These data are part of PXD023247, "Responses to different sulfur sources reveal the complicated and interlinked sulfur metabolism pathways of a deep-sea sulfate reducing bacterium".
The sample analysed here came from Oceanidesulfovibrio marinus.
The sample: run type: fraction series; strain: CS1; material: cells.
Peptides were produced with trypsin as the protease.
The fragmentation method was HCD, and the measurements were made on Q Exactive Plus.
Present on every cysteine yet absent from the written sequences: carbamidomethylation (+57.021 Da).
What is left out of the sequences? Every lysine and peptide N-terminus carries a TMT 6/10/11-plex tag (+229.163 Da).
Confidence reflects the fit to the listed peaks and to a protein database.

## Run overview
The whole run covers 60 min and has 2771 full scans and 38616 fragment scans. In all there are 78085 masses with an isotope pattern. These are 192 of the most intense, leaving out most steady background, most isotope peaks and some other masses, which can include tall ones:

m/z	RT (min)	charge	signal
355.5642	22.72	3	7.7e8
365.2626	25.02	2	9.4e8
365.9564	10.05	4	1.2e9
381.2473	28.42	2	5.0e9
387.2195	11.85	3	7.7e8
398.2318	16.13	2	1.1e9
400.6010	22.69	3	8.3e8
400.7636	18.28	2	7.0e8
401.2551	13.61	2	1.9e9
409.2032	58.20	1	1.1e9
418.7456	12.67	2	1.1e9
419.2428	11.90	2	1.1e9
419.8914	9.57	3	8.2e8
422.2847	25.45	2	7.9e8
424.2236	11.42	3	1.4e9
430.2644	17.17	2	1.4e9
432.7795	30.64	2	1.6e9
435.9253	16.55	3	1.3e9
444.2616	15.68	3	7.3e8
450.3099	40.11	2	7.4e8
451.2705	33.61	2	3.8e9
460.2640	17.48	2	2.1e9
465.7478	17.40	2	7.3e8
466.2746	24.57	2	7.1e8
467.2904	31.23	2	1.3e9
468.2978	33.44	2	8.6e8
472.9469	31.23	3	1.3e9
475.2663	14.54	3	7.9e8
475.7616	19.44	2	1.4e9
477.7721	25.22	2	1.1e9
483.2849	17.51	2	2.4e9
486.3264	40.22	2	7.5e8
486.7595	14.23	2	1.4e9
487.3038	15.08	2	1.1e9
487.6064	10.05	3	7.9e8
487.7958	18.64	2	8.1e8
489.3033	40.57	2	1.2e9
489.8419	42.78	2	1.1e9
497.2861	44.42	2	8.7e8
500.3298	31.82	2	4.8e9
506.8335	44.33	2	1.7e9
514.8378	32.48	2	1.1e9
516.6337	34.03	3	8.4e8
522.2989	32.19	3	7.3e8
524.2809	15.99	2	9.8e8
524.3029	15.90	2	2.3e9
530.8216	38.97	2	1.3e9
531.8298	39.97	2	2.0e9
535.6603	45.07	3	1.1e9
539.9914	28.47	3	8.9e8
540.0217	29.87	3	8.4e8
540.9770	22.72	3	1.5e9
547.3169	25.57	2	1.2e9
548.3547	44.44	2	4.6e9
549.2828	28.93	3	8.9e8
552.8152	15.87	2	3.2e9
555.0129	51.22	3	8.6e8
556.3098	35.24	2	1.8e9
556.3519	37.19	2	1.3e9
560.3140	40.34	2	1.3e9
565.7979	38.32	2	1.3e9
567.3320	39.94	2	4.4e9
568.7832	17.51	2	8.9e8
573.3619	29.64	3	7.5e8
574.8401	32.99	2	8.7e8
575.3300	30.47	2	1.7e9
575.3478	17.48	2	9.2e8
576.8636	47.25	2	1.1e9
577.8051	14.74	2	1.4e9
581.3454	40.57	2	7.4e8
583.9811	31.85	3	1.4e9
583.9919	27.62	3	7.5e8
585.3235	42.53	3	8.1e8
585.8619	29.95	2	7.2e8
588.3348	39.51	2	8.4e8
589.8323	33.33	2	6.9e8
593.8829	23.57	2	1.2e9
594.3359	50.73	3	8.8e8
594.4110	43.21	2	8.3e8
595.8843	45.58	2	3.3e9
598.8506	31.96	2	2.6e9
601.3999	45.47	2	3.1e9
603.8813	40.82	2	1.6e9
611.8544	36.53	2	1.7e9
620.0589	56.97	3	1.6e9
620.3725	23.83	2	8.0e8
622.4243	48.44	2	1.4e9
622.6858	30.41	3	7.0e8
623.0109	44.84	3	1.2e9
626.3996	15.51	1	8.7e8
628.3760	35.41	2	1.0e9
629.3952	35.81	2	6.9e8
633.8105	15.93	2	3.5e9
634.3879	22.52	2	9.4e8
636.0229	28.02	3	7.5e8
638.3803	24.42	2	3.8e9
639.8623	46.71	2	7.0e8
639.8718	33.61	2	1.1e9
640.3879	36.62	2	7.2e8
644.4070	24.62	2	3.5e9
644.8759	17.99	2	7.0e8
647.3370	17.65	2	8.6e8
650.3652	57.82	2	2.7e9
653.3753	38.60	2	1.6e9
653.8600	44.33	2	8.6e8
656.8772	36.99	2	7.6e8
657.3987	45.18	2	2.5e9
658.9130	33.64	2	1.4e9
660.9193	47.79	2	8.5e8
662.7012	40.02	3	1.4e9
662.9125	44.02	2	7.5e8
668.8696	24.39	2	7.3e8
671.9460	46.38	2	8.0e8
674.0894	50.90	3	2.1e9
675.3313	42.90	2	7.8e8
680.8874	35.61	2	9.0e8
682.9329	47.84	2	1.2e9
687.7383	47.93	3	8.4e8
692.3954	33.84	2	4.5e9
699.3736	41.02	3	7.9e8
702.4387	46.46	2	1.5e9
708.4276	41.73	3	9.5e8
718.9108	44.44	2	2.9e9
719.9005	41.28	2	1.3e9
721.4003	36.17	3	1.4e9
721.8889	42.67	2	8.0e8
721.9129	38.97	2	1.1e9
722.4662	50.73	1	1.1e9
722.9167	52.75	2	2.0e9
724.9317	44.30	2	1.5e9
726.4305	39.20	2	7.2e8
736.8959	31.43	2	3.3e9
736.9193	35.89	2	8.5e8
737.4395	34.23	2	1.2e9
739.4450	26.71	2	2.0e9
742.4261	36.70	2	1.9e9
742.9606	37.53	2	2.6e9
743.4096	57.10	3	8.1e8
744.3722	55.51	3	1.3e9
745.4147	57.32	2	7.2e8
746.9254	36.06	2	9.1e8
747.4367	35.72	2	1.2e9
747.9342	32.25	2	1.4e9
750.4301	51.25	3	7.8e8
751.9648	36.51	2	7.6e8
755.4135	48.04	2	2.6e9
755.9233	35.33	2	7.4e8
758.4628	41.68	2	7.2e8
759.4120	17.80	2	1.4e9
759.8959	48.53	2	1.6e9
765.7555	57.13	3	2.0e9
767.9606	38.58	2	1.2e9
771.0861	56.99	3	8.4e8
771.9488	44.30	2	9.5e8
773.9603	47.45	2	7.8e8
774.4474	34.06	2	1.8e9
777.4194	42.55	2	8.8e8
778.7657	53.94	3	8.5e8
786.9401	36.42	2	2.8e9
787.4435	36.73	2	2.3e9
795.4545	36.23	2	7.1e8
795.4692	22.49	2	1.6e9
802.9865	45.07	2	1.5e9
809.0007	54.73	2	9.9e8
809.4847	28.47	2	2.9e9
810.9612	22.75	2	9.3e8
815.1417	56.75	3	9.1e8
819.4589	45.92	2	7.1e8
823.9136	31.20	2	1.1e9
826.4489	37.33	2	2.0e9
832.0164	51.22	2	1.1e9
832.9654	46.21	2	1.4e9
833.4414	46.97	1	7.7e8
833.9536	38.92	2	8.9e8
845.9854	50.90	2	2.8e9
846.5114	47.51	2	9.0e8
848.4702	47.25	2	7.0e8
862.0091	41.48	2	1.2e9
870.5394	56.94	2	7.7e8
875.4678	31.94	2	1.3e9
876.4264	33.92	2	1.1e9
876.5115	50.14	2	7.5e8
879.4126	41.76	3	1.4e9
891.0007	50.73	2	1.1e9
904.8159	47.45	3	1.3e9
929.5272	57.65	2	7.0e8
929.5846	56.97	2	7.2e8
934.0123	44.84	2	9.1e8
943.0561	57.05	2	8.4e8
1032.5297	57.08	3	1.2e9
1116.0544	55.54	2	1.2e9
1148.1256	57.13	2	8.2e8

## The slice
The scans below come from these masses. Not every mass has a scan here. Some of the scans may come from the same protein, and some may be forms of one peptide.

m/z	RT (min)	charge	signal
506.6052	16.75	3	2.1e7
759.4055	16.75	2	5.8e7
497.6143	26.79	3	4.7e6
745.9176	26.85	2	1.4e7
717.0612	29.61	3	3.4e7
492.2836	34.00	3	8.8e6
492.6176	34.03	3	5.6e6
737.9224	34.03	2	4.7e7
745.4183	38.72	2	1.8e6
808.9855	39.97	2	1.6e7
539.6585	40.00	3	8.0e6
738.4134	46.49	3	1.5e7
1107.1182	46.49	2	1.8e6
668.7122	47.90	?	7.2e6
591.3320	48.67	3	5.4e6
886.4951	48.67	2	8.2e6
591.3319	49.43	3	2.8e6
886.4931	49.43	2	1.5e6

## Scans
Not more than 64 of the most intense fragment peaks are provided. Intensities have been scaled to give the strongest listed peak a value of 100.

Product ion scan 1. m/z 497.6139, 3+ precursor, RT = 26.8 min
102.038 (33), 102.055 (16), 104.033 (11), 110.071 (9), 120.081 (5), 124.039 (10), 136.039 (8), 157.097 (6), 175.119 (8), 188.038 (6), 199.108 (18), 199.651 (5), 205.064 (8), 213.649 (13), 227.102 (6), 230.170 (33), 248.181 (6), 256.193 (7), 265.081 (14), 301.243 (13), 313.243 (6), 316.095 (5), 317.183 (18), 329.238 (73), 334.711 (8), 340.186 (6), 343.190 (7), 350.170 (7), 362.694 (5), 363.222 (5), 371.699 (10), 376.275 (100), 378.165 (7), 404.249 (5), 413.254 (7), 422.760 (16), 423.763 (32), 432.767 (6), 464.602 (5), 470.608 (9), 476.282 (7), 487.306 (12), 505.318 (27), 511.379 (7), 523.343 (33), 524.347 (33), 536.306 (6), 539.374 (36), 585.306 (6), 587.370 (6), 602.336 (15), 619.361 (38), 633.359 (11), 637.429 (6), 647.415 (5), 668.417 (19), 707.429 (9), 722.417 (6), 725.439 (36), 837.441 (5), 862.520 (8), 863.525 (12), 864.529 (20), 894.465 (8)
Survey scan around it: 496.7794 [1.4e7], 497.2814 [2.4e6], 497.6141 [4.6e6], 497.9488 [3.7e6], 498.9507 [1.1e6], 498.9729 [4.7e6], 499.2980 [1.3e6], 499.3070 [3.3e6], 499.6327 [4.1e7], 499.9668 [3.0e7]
Proposed sequence: VPLEGM[Oxidation]NEK [99%]
Marked peaks:
* 102.055 = immonium E
* 205.064 = internal GM[Oxidation]
* 230.170 = tag ion
* 301.243 = a1
* 329.238 = b1
* 340.186 = internal PLE
* 376.275 = y1
* 476.282 = parent-CH4SO+++
* 487.306 = y2-H2O
* 505.318 = y2
* 511.379 = a3
* 539.374 = b3
* 602.336 = y3-NH3
* 619.361 = y3
* 668.417 = b4
* 707.429 = b5-H2O
* 725.439 = b5

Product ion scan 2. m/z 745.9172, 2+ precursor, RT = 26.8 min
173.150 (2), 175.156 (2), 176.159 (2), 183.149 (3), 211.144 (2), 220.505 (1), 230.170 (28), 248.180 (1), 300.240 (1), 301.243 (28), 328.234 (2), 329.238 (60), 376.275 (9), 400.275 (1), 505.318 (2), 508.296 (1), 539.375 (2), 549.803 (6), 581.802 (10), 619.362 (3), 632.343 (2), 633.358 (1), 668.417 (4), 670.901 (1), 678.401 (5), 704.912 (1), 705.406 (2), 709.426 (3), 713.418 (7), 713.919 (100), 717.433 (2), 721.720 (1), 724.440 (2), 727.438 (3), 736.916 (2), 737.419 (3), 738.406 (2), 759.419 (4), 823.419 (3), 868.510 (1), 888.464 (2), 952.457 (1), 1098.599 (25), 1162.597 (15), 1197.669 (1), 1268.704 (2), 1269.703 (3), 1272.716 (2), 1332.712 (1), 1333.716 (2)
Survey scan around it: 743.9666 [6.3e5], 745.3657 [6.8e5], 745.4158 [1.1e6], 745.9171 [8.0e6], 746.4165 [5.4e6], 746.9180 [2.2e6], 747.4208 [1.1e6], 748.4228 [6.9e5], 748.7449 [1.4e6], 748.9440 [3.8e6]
Same neutral mass as scan 1, in a different charge state and at about the same time. Recurring here: scan 1's b1, b3, b4, y1, y2 and y3.
Proposed sequence: VPLEGM[Oxidation]NEK [99%]
Marked peaks:
* 230.170 = tag ion
* 301.243 = a1
* 329.238 = b1
* 376.275 = y1
* 505.318 = y2
* 539.375 = b3
* 549.803 = y8-CH4SO++
* 581.802 = y8++
* 619.362 = y3
* 668.417 = b4
* 713.919 = parent-CH4SO++
* 736.916 = parent-H2O++
* 737.419 = parent-H2O++ isotope
* 759.419 = y5-CH4SO
* 823.419 = y5
* 888.464 = y6-CH4SO
* 952.457 = y6
* 1098.599 = y8-CH4SO
* 1162.597 = y8

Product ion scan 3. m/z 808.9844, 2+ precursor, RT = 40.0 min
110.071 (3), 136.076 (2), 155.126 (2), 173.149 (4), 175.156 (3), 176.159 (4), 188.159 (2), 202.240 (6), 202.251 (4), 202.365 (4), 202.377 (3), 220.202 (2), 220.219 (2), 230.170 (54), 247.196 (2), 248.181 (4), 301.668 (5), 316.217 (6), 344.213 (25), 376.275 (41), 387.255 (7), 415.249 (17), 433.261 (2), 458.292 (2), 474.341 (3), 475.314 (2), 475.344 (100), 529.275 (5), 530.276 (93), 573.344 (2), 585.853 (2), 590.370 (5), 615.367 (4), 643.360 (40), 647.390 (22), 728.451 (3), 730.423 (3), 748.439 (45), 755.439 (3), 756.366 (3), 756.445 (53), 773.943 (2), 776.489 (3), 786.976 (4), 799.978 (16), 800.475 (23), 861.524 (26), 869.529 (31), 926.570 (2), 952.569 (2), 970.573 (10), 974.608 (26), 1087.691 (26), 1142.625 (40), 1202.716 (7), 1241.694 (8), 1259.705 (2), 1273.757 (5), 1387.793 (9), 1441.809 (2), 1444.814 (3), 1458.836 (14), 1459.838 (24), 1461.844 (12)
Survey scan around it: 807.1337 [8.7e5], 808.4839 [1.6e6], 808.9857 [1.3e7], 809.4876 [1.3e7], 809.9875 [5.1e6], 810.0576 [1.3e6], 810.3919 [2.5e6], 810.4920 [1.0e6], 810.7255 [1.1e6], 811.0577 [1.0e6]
Proposed sequence: NADILITGDVK [99%]
Marked peaks:
* 230.170 = tag ion
* 316.217 = a1
* 344.213 = b1
* 376.275 = y1
* 387.255 = a2
* 415.249 = b2
* 475.344 = y2
* 530.276 = b3
* 573.344 = y3-NH3
* 590.370 = y3
* 615.367 = a4
* 643.360 = b4
* 647.390 = y4
* 728.451 = a5
* 730.423 = y5-H2O
* 748.439 = y5
* 756.445 = b5
* 799.978 = parent-H2O++
* 800.475 = parent-NH3++
* 861.524 = y6
* 869.529 = b6
* 952.569 = b7-H2O
* 970.573 = b7
* 974.608 = y7
* 1087.691 = y8
* 1142.625 = b9
* 1202.716 = y9
* 1241.694 = b10
* 1273.757 = y10

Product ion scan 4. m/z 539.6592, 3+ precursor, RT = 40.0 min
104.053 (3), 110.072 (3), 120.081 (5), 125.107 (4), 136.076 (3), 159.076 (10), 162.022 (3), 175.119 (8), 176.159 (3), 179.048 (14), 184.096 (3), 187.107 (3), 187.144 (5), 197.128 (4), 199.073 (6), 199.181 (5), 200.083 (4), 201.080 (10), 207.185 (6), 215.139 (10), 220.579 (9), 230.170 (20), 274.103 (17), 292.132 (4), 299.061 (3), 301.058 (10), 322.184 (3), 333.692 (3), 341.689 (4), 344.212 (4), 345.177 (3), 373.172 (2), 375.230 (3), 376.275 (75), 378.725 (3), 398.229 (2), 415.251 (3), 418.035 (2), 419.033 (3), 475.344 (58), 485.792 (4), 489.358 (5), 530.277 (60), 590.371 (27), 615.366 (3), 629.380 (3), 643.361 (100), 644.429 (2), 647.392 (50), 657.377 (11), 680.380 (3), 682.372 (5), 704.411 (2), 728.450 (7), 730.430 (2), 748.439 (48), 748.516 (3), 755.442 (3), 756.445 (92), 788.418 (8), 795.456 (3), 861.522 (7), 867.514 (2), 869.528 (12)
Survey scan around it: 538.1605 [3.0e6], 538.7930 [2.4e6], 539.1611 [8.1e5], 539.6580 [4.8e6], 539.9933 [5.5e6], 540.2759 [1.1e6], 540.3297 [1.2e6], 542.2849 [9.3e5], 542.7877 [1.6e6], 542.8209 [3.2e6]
The same neutral mass as scan 3, in a different charge state and at about the same time. Shared peaks include that scan's b5, b6, y1, y2, y3, y4, y5 and y6.
Proposed sequence: NADILITGDVK [99%]
Marked peaks:
* 159.076 = internal TG
* 187.144 = internal IT-CO
* 197.128 = internal IT-H2O
* 215.139 = internal IT
* 230.170 = tag ion
* 274.103 = internal TGD
* 344.212 = b1
* 373.172 = internal TGDV
* 376.275 = y1
* 415.251 = b2
* 475.344 = y2
* 530.277 = b3
* 590.371 = y3
* 615.366 = a4
* 629.380 = y4-H2O
* 643.361 = b4
* 647.392 = y4
* 728.450 = a5
* 730.430 = y5-H2O
* 748.439 = y5
* 756.445 = b5
* 861.522 = y6
* 869.528 = b6

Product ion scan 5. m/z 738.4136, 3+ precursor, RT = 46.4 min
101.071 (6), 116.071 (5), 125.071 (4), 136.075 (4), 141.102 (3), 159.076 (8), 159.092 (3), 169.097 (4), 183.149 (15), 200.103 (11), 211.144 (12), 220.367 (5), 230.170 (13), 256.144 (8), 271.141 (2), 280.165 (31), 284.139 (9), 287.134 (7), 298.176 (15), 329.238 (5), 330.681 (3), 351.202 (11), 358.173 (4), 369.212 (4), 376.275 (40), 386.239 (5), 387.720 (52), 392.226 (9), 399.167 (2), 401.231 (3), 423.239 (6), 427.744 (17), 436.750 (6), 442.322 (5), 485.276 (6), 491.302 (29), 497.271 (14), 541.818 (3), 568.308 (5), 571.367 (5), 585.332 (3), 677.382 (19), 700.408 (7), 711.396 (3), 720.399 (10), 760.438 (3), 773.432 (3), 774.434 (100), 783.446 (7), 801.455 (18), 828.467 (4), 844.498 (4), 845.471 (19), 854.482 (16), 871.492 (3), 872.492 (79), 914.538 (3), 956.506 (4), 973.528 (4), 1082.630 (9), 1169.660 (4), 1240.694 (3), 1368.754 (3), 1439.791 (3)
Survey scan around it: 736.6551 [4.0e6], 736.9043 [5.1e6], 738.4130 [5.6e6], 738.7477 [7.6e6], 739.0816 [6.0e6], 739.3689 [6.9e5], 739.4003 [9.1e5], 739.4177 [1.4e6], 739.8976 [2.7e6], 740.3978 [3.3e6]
Proposed sequence: VIEETAPLSAQAPWDK [99%]
Marked peaks:
* 101.071 = immonium Q
* 141.102 = internal AP-CO
* 159.076 = internal SA
* 159.092 = immonium W
* 169.097 = internal AP
* 183.149 = internal PL-CO
* 200.103 = internal AQ
* 211.144 = internal PL
* 230.170 = tag ion
* 256.144 = internal PW-CO
* 271.141 = internal AQA
* 280.165 = internal PLS-H2O
* 284.139 = internal PW
* 287.134 = internal SAQ
* 298.176 = internal PLS
* 329.238 = b1
* 330.681 = y3-NH3++
* 358.173 = internal SAQA
* 369.212 = internal APLS
* 376.275 = y1
* 387.720 = y4++
* 399.167 = internal PWD
* 423.239 = y5++
* 442.322 = b2
* 491.302 = y2
* 497.271 = internal PLSAQ
* 568.308 = internal PLSAQA
* 571.367 = b3
* 677.382 = y3
* 700.408 = b4
* 774.434 = y4
* 783.446 = b5-H2O
* 801.455 = b5
* 844.498 = a6
* 845.471 = y5
* 854.482 = b6-H2O
* 872.492 = b6
* 956.506 = y6-NH3
* 973.528 = y6
* 1082.630 = b8
* 1169.660 = b9
* 1240.694 = b10
* 1368.754 = b11
* 1439.791 = b12

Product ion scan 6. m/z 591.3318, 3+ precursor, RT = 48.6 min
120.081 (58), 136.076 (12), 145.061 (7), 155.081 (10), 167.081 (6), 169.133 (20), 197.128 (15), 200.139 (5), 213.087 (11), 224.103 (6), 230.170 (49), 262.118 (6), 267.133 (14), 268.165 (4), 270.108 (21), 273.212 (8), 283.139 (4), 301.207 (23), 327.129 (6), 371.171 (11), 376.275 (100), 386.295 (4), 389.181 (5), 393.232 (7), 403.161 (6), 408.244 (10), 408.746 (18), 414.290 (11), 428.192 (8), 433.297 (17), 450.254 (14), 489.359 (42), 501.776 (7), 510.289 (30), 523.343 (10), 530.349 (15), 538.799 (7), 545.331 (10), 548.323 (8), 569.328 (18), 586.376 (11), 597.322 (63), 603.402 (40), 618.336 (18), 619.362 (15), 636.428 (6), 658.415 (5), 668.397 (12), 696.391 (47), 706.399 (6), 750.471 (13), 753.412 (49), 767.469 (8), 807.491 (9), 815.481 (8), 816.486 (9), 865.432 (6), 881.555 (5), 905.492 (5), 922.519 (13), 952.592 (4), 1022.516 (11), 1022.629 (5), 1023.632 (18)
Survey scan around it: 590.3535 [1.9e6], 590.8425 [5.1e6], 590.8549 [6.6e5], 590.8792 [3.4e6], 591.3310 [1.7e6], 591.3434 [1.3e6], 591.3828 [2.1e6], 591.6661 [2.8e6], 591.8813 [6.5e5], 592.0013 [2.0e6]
Proposed sequence: YGFVGPN[Deamidated]GFNLK [98%]
Marked peaks:
* 120.081 = immonium F
* 136.076 = immonium Y
* 155.081 = internal GP
* 213.087 = internal PN[Deamidated]
* 230.170 = tag ion
* 262.118 = internal FN
* 270.108 = internal GPN[Deamidated]
* 327.129 = internal GPN[Deamidated]G
* 376.275 = y1
* 393.232 = b1
* 450.254 = b2
* 489.359 = y2
* 501.776 = y7-NH3++
* 510.289 = y7++
* 538.799 = y8++
* 569.328 = a3
* 586.376 = y3-NH3
* 597.322 = b3
* 603.402 = y3
* 668.397 = a4
* 696.391 = b4
* 750.471 = y4
* 753.412 = b5
* 807.491 = y5
* 905.492 = y6-NH3
* 922.519 = y6
* 1022.516 = b8

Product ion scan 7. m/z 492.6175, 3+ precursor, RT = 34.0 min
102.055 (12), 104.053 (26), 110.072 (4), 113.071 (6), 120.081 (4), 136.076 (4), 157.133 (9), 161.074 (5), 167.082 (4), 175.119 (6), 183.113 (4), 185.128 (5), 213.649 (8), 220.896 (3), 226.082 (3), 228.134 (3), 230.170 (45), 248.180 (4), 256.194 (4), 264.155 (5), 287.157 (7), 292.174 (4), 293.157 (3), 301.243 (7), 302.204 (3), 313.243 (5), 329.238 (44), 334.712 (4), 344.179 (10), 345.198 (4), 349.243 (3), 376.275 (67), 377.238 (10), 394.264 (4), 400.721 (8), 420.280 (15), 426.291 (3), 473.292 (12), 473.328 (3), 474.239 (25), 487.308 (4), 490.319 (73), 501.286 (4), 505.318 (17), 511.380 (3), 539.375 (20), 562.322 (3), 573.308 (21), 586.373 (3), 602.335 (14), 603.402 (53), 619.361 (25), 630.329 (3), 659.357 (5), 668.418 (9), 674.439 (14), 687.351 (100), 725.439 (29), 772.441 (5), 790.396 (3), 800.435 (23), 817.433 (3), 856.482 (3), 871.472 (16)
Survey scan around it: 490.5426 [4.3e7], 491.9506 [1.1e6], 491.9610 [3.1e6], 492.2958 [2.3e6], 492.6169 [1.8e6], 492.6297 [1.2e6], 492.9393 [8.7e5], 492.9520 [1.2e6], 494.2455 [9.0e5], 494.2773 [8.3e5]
Proposed sequence: VPLEGMNEK as its M+1 isotope [99%]
Marked peaks:
* 102.055 = immonium E
* 104.053 = immonium M
* 230.170 = tag ion
* 301.243 = a1
* 329.238 = b1
* 376.275 = y1
* 426.291 = b2
* 487.308 = y2-H2O
* 505.318 = y2
* 511.380 = a3
* 539.375 = b3
* 602.335 = y3-NH3
* 619.361 = y3
* 668.418 = b4
* 725.439 = b5
* 790.396 = y5-NH3
* 856.482 = b6

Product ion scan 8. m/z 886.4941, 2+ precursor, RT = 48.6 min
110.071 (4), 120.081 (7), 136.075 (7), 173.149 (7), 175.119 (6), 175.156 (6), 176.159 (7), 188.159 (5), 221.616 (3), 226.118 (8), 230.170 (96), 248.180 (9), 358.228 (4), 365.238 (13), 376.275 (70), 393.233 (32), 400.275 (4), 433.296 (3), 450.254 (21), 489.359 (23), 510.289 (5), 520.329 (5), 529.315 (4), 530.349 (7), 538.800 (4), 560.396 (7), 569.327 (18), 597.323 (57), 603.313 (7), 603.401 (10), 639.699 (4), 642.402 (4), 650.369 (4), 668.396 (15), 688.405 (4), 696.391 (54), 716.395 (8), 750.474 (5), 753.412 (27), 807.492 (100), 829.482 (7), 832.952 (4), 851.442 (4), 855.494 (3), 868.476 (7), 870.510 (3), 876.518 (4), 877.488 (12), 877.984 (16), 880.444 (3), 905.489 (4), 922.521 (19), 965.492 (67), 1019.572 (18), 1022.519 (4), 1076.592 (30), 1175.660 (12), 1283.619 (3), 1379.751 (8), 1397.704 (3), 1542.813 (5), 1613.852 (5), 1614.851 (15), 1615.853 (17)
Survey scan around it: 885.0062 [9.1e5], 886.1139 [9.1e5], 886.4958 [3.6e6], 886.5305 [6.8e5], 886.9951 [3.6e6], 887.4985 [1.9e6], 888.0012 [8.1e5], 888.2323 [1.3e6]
Same neutral mass as scan 6, at another charge and at about the same time. Recurring here: scan 6's y1, y2, y3, y4, y5, y6, y7++ and y8++.
Proposed sequence: YGFVGPN[Deamidated]GFNLK [99%]
Marked peaks:
* 120.081 = immonium F
* 136.075 = immonium Y
* 230.170 = tag ion
* 365.238 = a1
* 376.275 = y1
* 393.233 = b1
* 450.254 = b2
* 489.359 = y2
* 510.289 = y7++
* 538.800 = y8++
* 569.327 = a3
* 597.323 = b3
* 603.401 = y3
* 668.396 = a4
* 696.391 = b4
* 750.474 = y4
* 753.412 = b5
* 807.492 = y5
* 877.488 = parent-H2O++
* 877.984 = parent-NH3++
* 905.489 = y6-NH3
* 922.521 = y6
* 965.492 = b7
* 1019.572 = y7
* 1022.519 = b8
* 1076.592 = y8
* 1175.660 = y9
* 1283.619 = b10
* 1379.751 = y11

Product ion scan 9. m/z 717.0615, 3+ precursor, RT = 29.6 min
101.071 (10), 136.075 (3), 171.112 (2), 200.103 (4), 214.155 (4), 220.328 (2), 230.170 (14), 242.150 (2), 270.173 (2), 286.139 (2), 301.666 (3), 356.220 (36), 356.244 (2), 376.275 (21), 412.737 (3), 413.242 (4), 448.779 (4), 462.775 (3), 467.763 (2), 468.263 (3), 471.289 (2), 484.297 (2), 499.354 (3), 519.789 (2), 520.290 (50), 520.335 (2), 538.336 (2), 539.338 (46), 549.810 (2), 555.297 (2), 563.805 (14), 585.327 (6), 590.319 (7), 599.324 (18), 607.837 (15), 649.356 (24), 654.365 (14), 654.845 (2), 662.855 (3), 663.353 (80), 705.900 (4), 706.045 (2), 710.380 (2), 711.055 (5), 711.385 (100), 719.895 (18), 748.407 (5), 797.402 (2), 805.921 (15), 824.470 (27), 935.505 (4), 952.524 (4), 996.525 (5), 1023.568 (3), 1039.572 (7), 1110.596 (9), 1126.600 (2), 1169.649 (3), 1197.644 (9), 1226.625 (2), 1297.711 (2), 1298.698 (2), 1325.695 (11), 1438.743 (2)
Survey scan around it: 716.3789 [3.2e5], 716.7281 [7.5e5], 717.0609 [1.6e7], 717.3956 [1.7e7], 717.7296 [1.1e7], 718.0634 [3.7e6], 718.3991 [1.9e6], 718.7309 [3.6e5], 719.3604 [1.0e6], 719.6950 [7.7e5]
Proposed sequence: LRPDNVDSAQIGDYK [99%]
Marked peaks:
* 101.071 = immonium Q
* 136.075 = immonium Y
* 171.112 = internal IG
* 200.103 = internal AQ
* 214.155 = internal QI-CO
* 230.170 = tag ion
* 242.150 = internal QI
* 270.173 = y2++
* 286.139 = internal IGD
* 356.220 = b4++
* 376.275 = y1
* 412.737 = y5++
* 413.242 = b5++
* 462.775 = b6++
* 467.763 = y6-H2O++
* 499.354 = b2
* 520.290 = b7++
* 539.338 = y2
* 555.297 = b8-NH3++
* 563.805 = b8++
* 590.319 = b9-H2O++
* 599.324 = b9++
* 654.365 = y3
* 654.845 = b10-NH3++
* 662.855 = y10++
* 663.353 = b10++
* 711.055 = parent-H2O+++
* 711.385 = y4
* 719.895 = b11++
* 748.407 = b12++
* 797.402 = b13-NH3++
* 805.921 = b13++
* 824.470 = y5
* 935.505 = y6-NH3
* 952.524 = y6
* 1023.568 = y7
* 1039.572 = b7
* 1110.596 = y8
* 1126.600 = b8
* 1169.649 = a9
* 1197.644 = b9
* 1297.711 = a10
* 1325.695 = b10
* 1438.743 = y11

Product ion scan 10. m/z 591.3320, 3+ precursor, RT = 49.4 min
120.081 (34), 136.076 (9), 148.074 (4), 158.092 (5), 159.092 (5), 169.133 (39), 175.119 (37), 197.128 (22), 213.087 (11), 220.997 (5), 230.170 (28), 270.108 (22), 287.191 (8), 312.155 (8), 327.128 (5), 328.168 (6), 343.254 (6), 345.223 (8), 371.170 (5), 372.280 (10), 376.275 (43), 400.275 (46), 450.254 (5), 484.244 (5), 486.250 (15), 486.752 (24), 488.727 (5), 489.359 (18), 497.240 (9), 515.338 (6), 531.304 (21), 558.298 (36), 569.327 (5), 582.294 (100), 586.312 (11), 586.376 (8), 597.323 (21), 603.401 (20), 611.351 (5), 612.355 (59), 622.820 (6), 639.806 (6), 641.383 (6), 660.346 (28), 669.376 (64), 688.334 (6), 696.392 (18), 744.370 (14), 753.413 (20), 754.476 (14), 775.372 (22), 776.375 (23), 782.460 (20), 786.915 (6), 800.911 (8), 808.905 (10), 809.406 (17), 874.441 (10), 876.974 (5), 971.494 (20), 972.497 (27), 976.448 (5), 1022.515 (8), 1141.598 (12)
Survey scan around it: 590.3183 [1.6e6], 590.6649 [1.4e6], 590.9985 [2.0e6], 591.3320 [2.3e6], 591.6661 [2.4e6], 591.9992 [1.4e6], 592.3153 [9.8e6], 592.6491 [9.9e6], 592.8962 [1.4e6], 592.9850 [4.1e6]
The same neutral mass as scan 8, at another charge. Recurring here: that scan's b2, b3, b4, b5, b8, y1, y2 and y3.
Proposed sequence: YGFVGPN[Deamidated]GFNLK [90%]
Marked peaks:
* 120.081 = immonium F
* 136.076 = immonium Y
* 230.170 = tag ion
* 376.275 = y1
* 450.254 = b2
* 489.359 = y2
* 569.327 = a3
* 586.376 = y3-NH3
* 597.323 = b3
* 603.401 = y3
* 696.392 = b4
* 753.413 = b5
* 1022.515 = b8

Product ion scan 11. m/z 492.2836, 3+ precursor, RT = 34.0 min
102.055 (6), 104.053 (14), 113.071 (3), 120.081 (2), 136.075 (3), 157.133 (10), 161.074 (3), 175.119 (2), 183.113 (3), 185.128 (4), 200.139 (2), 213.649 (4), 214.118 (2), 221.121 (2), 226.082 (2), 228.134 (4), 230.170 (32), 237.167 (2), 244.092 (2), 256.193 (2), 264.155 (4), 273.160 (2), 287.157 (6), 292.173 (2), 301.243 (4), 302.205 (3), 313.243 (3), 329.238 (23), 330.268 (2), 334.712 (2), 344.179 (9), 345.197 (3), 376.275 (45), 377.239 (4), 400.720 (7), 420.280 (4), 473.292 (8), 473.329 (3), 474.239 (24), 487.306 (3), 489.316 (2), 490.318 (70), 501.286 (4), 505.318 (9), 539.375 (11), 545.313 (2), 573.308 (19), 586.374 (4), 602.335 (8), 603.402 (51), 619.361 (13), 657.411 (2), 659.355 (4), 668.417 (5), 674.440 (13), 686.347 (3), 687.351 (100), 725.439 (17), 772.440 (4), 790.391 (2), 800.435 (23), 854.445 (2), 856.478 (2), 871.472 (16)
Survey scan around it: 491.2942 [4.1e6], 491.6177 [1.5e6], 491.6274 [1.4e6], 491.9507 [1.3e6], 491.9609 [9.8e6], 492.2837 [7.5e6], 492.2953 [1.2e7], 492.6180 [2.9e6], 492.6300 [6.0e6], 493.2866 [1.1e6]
Compared with scan 2, the neutral mass is about 15.99 Da lighter. The peaks in common include that scan's b1, b3, b4, y1, y2 and y3.
Proposed sequence: VPLEGMNEK [99%]
Marked peaks:
* 102.055 = immonium E
* 104.053 = immonium M
* 230.170 = tag ion
* 301.243 = a1
* 329.238 = b1
* 376.275 = y1
* 487.306 = y2-H2O
* 505.318 = y2
* 539.375 = b3
* 602.335 = y3-NH3
* 619.361 = y3
* 668.417 = b4
* 725.439 = b5
* 790.391 = y5-NH3
* 856.478 = b6
Likely interfering peptide: DEVNLALNK, charge 3, m/z 491.96; its peaks: b2 474.239, y2 490.318, b3 573.308, y3 603.402, y4 674.440, b4 687.351, b5 800.435, b6 871.472

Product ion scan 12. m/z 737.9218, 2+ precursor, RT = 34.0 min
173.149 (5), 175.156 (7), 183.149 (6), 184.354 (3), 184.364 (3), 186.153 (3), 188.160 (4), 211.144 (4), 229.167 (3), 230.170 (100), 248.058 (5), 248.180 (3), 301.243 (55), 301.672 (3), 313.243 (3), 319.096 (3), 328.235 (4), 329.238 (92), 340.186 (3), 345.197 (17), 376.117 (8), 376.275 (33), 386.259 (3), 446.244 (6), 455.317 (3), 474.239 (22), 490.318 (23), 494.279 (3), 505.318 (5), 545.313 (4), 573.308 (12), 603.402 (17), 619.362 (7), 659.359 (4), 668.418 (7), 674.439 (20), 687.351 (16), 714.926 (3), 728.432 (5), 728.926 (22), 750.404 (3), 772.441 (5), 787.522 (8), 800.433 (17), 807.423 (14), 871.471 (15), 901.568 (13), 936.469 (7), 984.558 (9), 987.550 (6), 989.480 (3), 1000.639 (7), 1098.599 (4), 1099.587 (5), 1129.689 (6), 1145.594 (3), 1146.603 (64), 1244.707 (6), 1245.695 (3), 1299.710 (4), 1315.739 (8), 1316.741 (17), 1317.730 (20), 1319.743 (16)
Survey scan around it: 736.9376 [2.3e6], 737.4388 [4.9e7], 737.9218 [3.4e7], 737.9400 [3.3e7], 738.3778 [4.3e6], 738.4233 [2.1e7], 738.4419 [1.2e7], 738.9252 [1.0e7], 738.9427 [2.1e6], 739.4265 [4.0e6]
The same neutral mass as scan 11, at another charge and at about the same time. The peaks in common include scan 11's b1, b4, y1, y2 and y3.
Proposed sequence: VPLEGMNEK [99%]
Marked peaks:
* 230.170 = tag ion
* 301.243 = a1
* 329.238 = b1
* 340.186 = internal PLE
* 376.275 = y1
* 505.318 = y2
* 619.362 = y3
* 668.418 = b4
* 750.404 = y4
* 807.423 = y5
* 936.469 = y6
* 1146.603 = y8
Likely interfering peptide: DEVNLALNK, charge 2, m/z 737.44; its peaks: b2 474.239, y2 490.318, b3 573.308, y3 603.402, y4 674.439, b4 687.351, y5 787.522, b5 800.433, b6 871.471, y6 901.568, b7 984.558, y7 1000.639, b8 1098.599

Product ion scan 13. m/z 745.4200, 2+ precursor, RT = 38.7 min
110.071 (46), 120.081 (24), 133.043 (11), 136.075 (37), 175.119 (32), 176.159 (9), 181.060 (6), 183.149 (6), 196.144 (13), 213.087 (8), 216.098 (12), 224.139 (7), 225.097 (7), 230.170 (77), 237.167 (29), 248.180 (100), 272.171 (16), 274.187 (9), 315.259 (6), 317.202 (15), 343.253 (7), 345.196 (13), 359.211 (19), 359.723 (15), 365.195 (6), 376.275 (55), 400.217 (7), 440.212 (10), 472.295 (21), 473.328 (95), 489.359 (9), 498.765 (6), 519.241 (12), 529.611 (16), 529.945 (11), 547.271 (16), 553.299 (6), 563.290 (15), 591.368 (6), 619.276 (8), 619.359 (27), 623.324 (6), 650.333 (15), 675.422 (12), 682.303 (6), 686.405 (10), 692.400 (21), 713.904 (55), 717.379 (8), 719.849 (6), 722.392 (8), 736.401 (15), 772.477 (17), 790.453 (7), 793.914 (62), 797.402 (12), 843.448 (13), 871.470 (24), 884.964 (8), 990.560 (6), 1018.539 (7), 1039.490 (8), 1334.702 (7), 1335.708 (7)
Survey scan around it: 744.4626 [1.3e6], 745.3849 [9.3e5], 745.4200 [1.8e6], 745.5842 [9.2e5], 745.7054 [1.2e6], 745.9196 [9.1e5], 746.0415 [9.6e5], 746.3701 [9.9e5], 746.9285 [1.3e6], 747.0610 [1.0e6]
Proposed sequence: unidentified

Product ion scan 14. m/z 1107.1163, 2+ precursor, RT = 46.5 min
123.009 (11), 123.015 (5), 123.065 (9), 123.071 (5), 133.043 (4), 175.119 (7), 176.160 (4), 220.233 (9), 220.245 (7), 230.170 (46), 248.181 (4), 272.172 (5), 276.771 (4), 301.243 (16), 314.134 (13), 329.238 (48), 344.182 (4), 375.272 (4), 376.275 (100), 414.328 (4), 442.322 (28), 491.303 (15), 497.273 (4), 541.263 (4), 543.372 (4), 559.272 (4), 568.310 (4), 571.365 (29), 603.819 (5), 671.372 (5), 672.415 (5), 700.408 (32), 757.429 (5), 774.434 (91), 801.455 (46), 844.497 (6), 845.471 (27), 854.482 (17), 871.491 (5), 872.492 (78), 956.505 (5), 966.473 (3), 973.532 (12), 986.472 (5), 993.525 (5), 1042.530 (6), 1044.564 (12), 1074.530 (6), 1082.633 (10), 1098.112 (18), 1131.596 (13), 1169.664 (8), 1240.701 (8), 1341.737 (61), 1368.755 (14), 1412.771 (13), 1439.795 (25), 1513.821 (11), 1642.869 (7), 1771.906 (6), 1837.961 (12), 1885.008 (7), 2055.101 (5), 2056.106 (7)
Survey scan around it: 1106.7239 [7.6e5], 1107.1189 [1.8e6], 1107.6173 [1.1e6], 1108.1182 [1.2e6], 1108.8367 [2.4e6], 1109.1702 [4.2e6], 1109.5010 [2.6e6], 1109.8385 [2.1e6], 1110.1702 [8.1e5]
The same neutral mass as scan 5, at another charge and at about the same time. Shared peaks include scan 5's b10, b11, b12, y1, y2, y4, y5 and y6.
Proposed sequence: VIEETAPLSAQAPWDK [99%]
Marked peaks:
* 230.170 = tag ion
* 301.243 = a1
* 329.238 = b1
* 376.275 = y1
* 414.328 = a2
* 442.322 = b2
* 491.303 = y2
* 497.273 = internal PLSAQ
* 543.372 = a3
* 568.310 = internal PLSAQA
* 571.365 = b3
* 671.372 = y10++
* 672.415 = a4
* 700.408 = b4
* 774.434 = y4
* 801.455 = b5
* 844.497 = a6
* 845.471 = y5
* 854.482 = b6-H2O
* 872.492 = b6
* 956.505 = y6-NH3
* 973.532 = y6
* 1044.564 = y7
* 1082.633 = b8
* 1098.112 = parent-H2O++
* 1131.596 = y8
* 1169.664 = b9
* 1240.701 = b10
* 1341.737 = y10
* 1368.755 = b11
* 1412.771 = y11
* 1439.795 = b12
* 1513.821 = y12
* 1642.869 = y13
* 1771.906 = y14
* 1837.961 = b15
* 1885.008 = y15

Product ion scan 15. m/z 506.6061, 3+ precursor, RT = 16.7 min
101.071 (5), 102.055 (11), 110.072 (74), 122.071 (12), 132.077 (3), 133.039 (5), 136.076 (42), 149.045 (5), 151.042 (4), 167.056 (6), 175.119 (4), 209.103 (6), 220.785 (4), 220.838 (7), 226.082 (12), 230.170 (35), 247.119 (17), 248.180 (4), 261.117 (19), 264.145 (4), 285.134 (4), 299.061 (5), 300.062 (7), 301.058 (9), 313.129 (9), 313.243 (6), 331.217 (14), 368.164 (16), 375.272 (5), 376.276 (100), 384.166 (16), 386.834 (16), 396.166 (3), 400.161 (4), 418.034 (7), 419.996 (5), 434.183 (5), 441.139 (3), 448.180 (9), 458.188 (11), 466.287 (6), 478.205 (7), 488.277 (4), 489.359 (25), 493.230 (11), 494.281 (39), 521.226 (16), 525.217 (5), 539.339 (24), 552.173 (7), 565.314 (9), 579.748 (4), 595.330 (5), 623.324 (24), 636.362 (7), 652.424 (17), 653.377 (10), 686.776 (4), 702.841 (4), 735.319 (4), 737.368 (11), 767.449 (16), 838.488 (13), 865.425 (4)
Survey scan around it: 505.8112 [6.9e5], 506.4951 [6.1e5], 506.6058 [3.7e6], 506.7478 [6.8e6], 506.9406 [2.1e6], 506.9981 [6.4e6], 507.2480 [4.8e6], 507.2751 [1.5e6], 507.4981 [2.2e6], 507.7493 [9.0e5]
Proposed sequence: TYENQNYK [99%]
Marked peaks:
* 101.071 = immonium Q
* 102.055 = immonium E
* 136.076 = immonium Y
* 230.170 = tag ion
* 331.217 = b1
* 376.276 = y1
* 466.287 = a2
* 494.281 = b2
* 539.339 = y2
* 595.330 = a3
* 623.324 = b3
* 653.377 = y3
* 737.368 = b4
* 865.425 = b5

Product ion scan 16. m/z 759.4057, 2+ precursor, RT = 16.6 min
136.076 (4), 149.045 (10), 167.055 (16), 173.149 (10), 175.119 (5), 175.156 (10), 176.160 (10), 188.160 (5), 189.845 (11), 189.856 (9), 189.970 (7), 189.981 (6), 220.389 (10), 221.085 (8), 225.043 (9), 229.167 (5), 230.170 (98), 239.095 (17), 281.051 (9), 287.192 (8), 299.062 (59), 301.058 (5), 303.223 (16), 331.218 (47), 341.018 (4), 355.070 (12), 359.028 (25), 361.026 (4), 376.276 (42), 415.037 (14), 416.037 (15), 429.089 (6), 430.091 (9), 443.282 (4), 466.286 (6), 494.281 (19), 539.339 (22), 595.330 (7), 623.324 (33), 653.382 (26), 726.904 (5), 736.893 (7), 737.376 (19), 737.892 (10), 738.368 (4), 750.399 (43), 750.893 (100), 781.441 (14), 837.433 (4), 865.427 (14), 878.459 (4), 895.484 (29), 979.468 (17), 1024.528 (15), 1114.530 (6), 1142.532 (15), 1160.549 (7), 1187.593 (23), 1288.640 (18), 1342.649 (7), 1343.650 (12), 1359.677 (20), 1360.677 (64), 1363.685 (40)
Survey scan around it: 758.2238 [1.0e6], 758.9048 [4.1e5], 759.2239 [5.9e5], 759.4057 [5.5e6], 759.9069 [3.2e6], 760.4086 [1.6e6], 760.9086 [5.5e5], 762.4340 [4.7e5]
The same neutral mass as scan 15, at another charge and at about the same time. Shared peaks include scan 15's b1, b2, b3, b5, y1, y2 and y3.
Proposed sequence: TYENQNYK [99%]
Marked peaks:
* 136.076 = immonium Y
* 230.170 = tag ion
* 303.223 = a1
* 331.218 = b1
* 376.276 = y1
* 466.286 = a2
* 494.281 = b2
* 539.339 = y2
* 595.330 = a3
* 623.324 = b3
* 653.382 = y3
* 750.399 = parent-H2O++
* 750.893 = parent-NH3++
* 781.441 = y4
* 837.433 = a5
* 865.427 = b5
* 878.459 = y5-NH3
* 895.484 = y5
* 979.468 = b6
* 1024.528 = y6
* 1114.530 = a7
* 1142.532 = b7
* 1187.593 = y7

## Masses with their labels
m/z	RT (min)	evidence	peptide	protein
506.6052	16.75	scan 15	TYENQNYK	Linear amide C-N hydrolase (A0ABX6NGQ9)
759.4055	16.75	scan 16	TYENQNYK	Linear amide C-N hydrolase (A0ABX6NGQ9)
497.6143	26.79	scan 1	VPLEGM[Oxidation]NEK	Linear amide C-N hydrolase (A0ABX6NGQ9)
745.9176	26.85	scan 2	VPLEGM[Oxidation]NEK	Linear amide C-N hydrolase (A0ABX6NGQ9)
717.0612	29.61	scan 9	LRPDNVDSAQIGDYK	Linear amide C-N hydrolase (A0ABX6NGQ9)
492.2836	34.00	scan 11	VPLEGMNEK	Linear amide C-N hydrolase (A0ABX6NGQ9)
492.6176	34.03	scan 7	VPLEGMNEK as its M+1 isotope	Linear amide C-N hydrolase (A0ABX6NGQ9)
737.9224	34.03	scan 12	VPLEGMNEK	Linear amide C-N hydrolase (A0ABX6NGQ9)
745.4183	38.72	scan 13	unknown	-
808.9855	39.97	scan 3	NADILITGDVK	GTP cyclohydrolase 1 type 2 homolog (A0A6P1ZIW4)
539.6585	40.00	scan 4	NADILITGDVK	GTP cyclohydrolase 1 type 2 homolog (A0A6P1ZIW4)
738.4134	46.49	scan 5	VIEETAPLSAQAPWDK	GTP cyclohydrolase 1 type 2 homolog (A0A6P1ZIW4)
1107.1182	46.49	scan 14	VIEETAPLSAQAPWDK	GTP cyclohydrolase 1 type 2 homolog (A0A6P1ZIW4)
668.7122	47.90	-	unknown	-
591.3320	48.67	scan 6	YGFVGPN[Deamidated]GFNLK	Linear amide C-N hydrolase (A0ABX6NGQ9)
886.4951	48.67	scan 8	YGFVGPN[Deamidated]GFNLK	Linear amide C-N hydrolase (A0ABX6NGQ9)
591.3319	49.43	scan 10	YGFVGPN[Deamidated]GFNLK	Linear amide C-N hydrolase (A0ABX6NGQ9)
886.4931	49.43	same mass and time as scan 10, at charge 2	YGFVGPN[Deamidated]GFNLK	Linear amide C-N hydrolase (A0ABX6NGQ9)

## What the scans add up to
- Scans 1, 2, 6, 7, 8, 9, 10, 11, 12, 15 and 16: 4 peptides of Linear amide C-N hydrolase (E8L03_12800, A0ABX6NGQ9). These scans cover residues 93-113, 233-247 and 338-345 of its 379 residues.
- Scans 3, 4, 5 and 14: 2 peptides of GTP cyclohydrolase 1 type 2 homolog (DQK91_07105, A0A6P1ZIW4). These scans cover residues 9-24 and 277-287 of its 349 residues.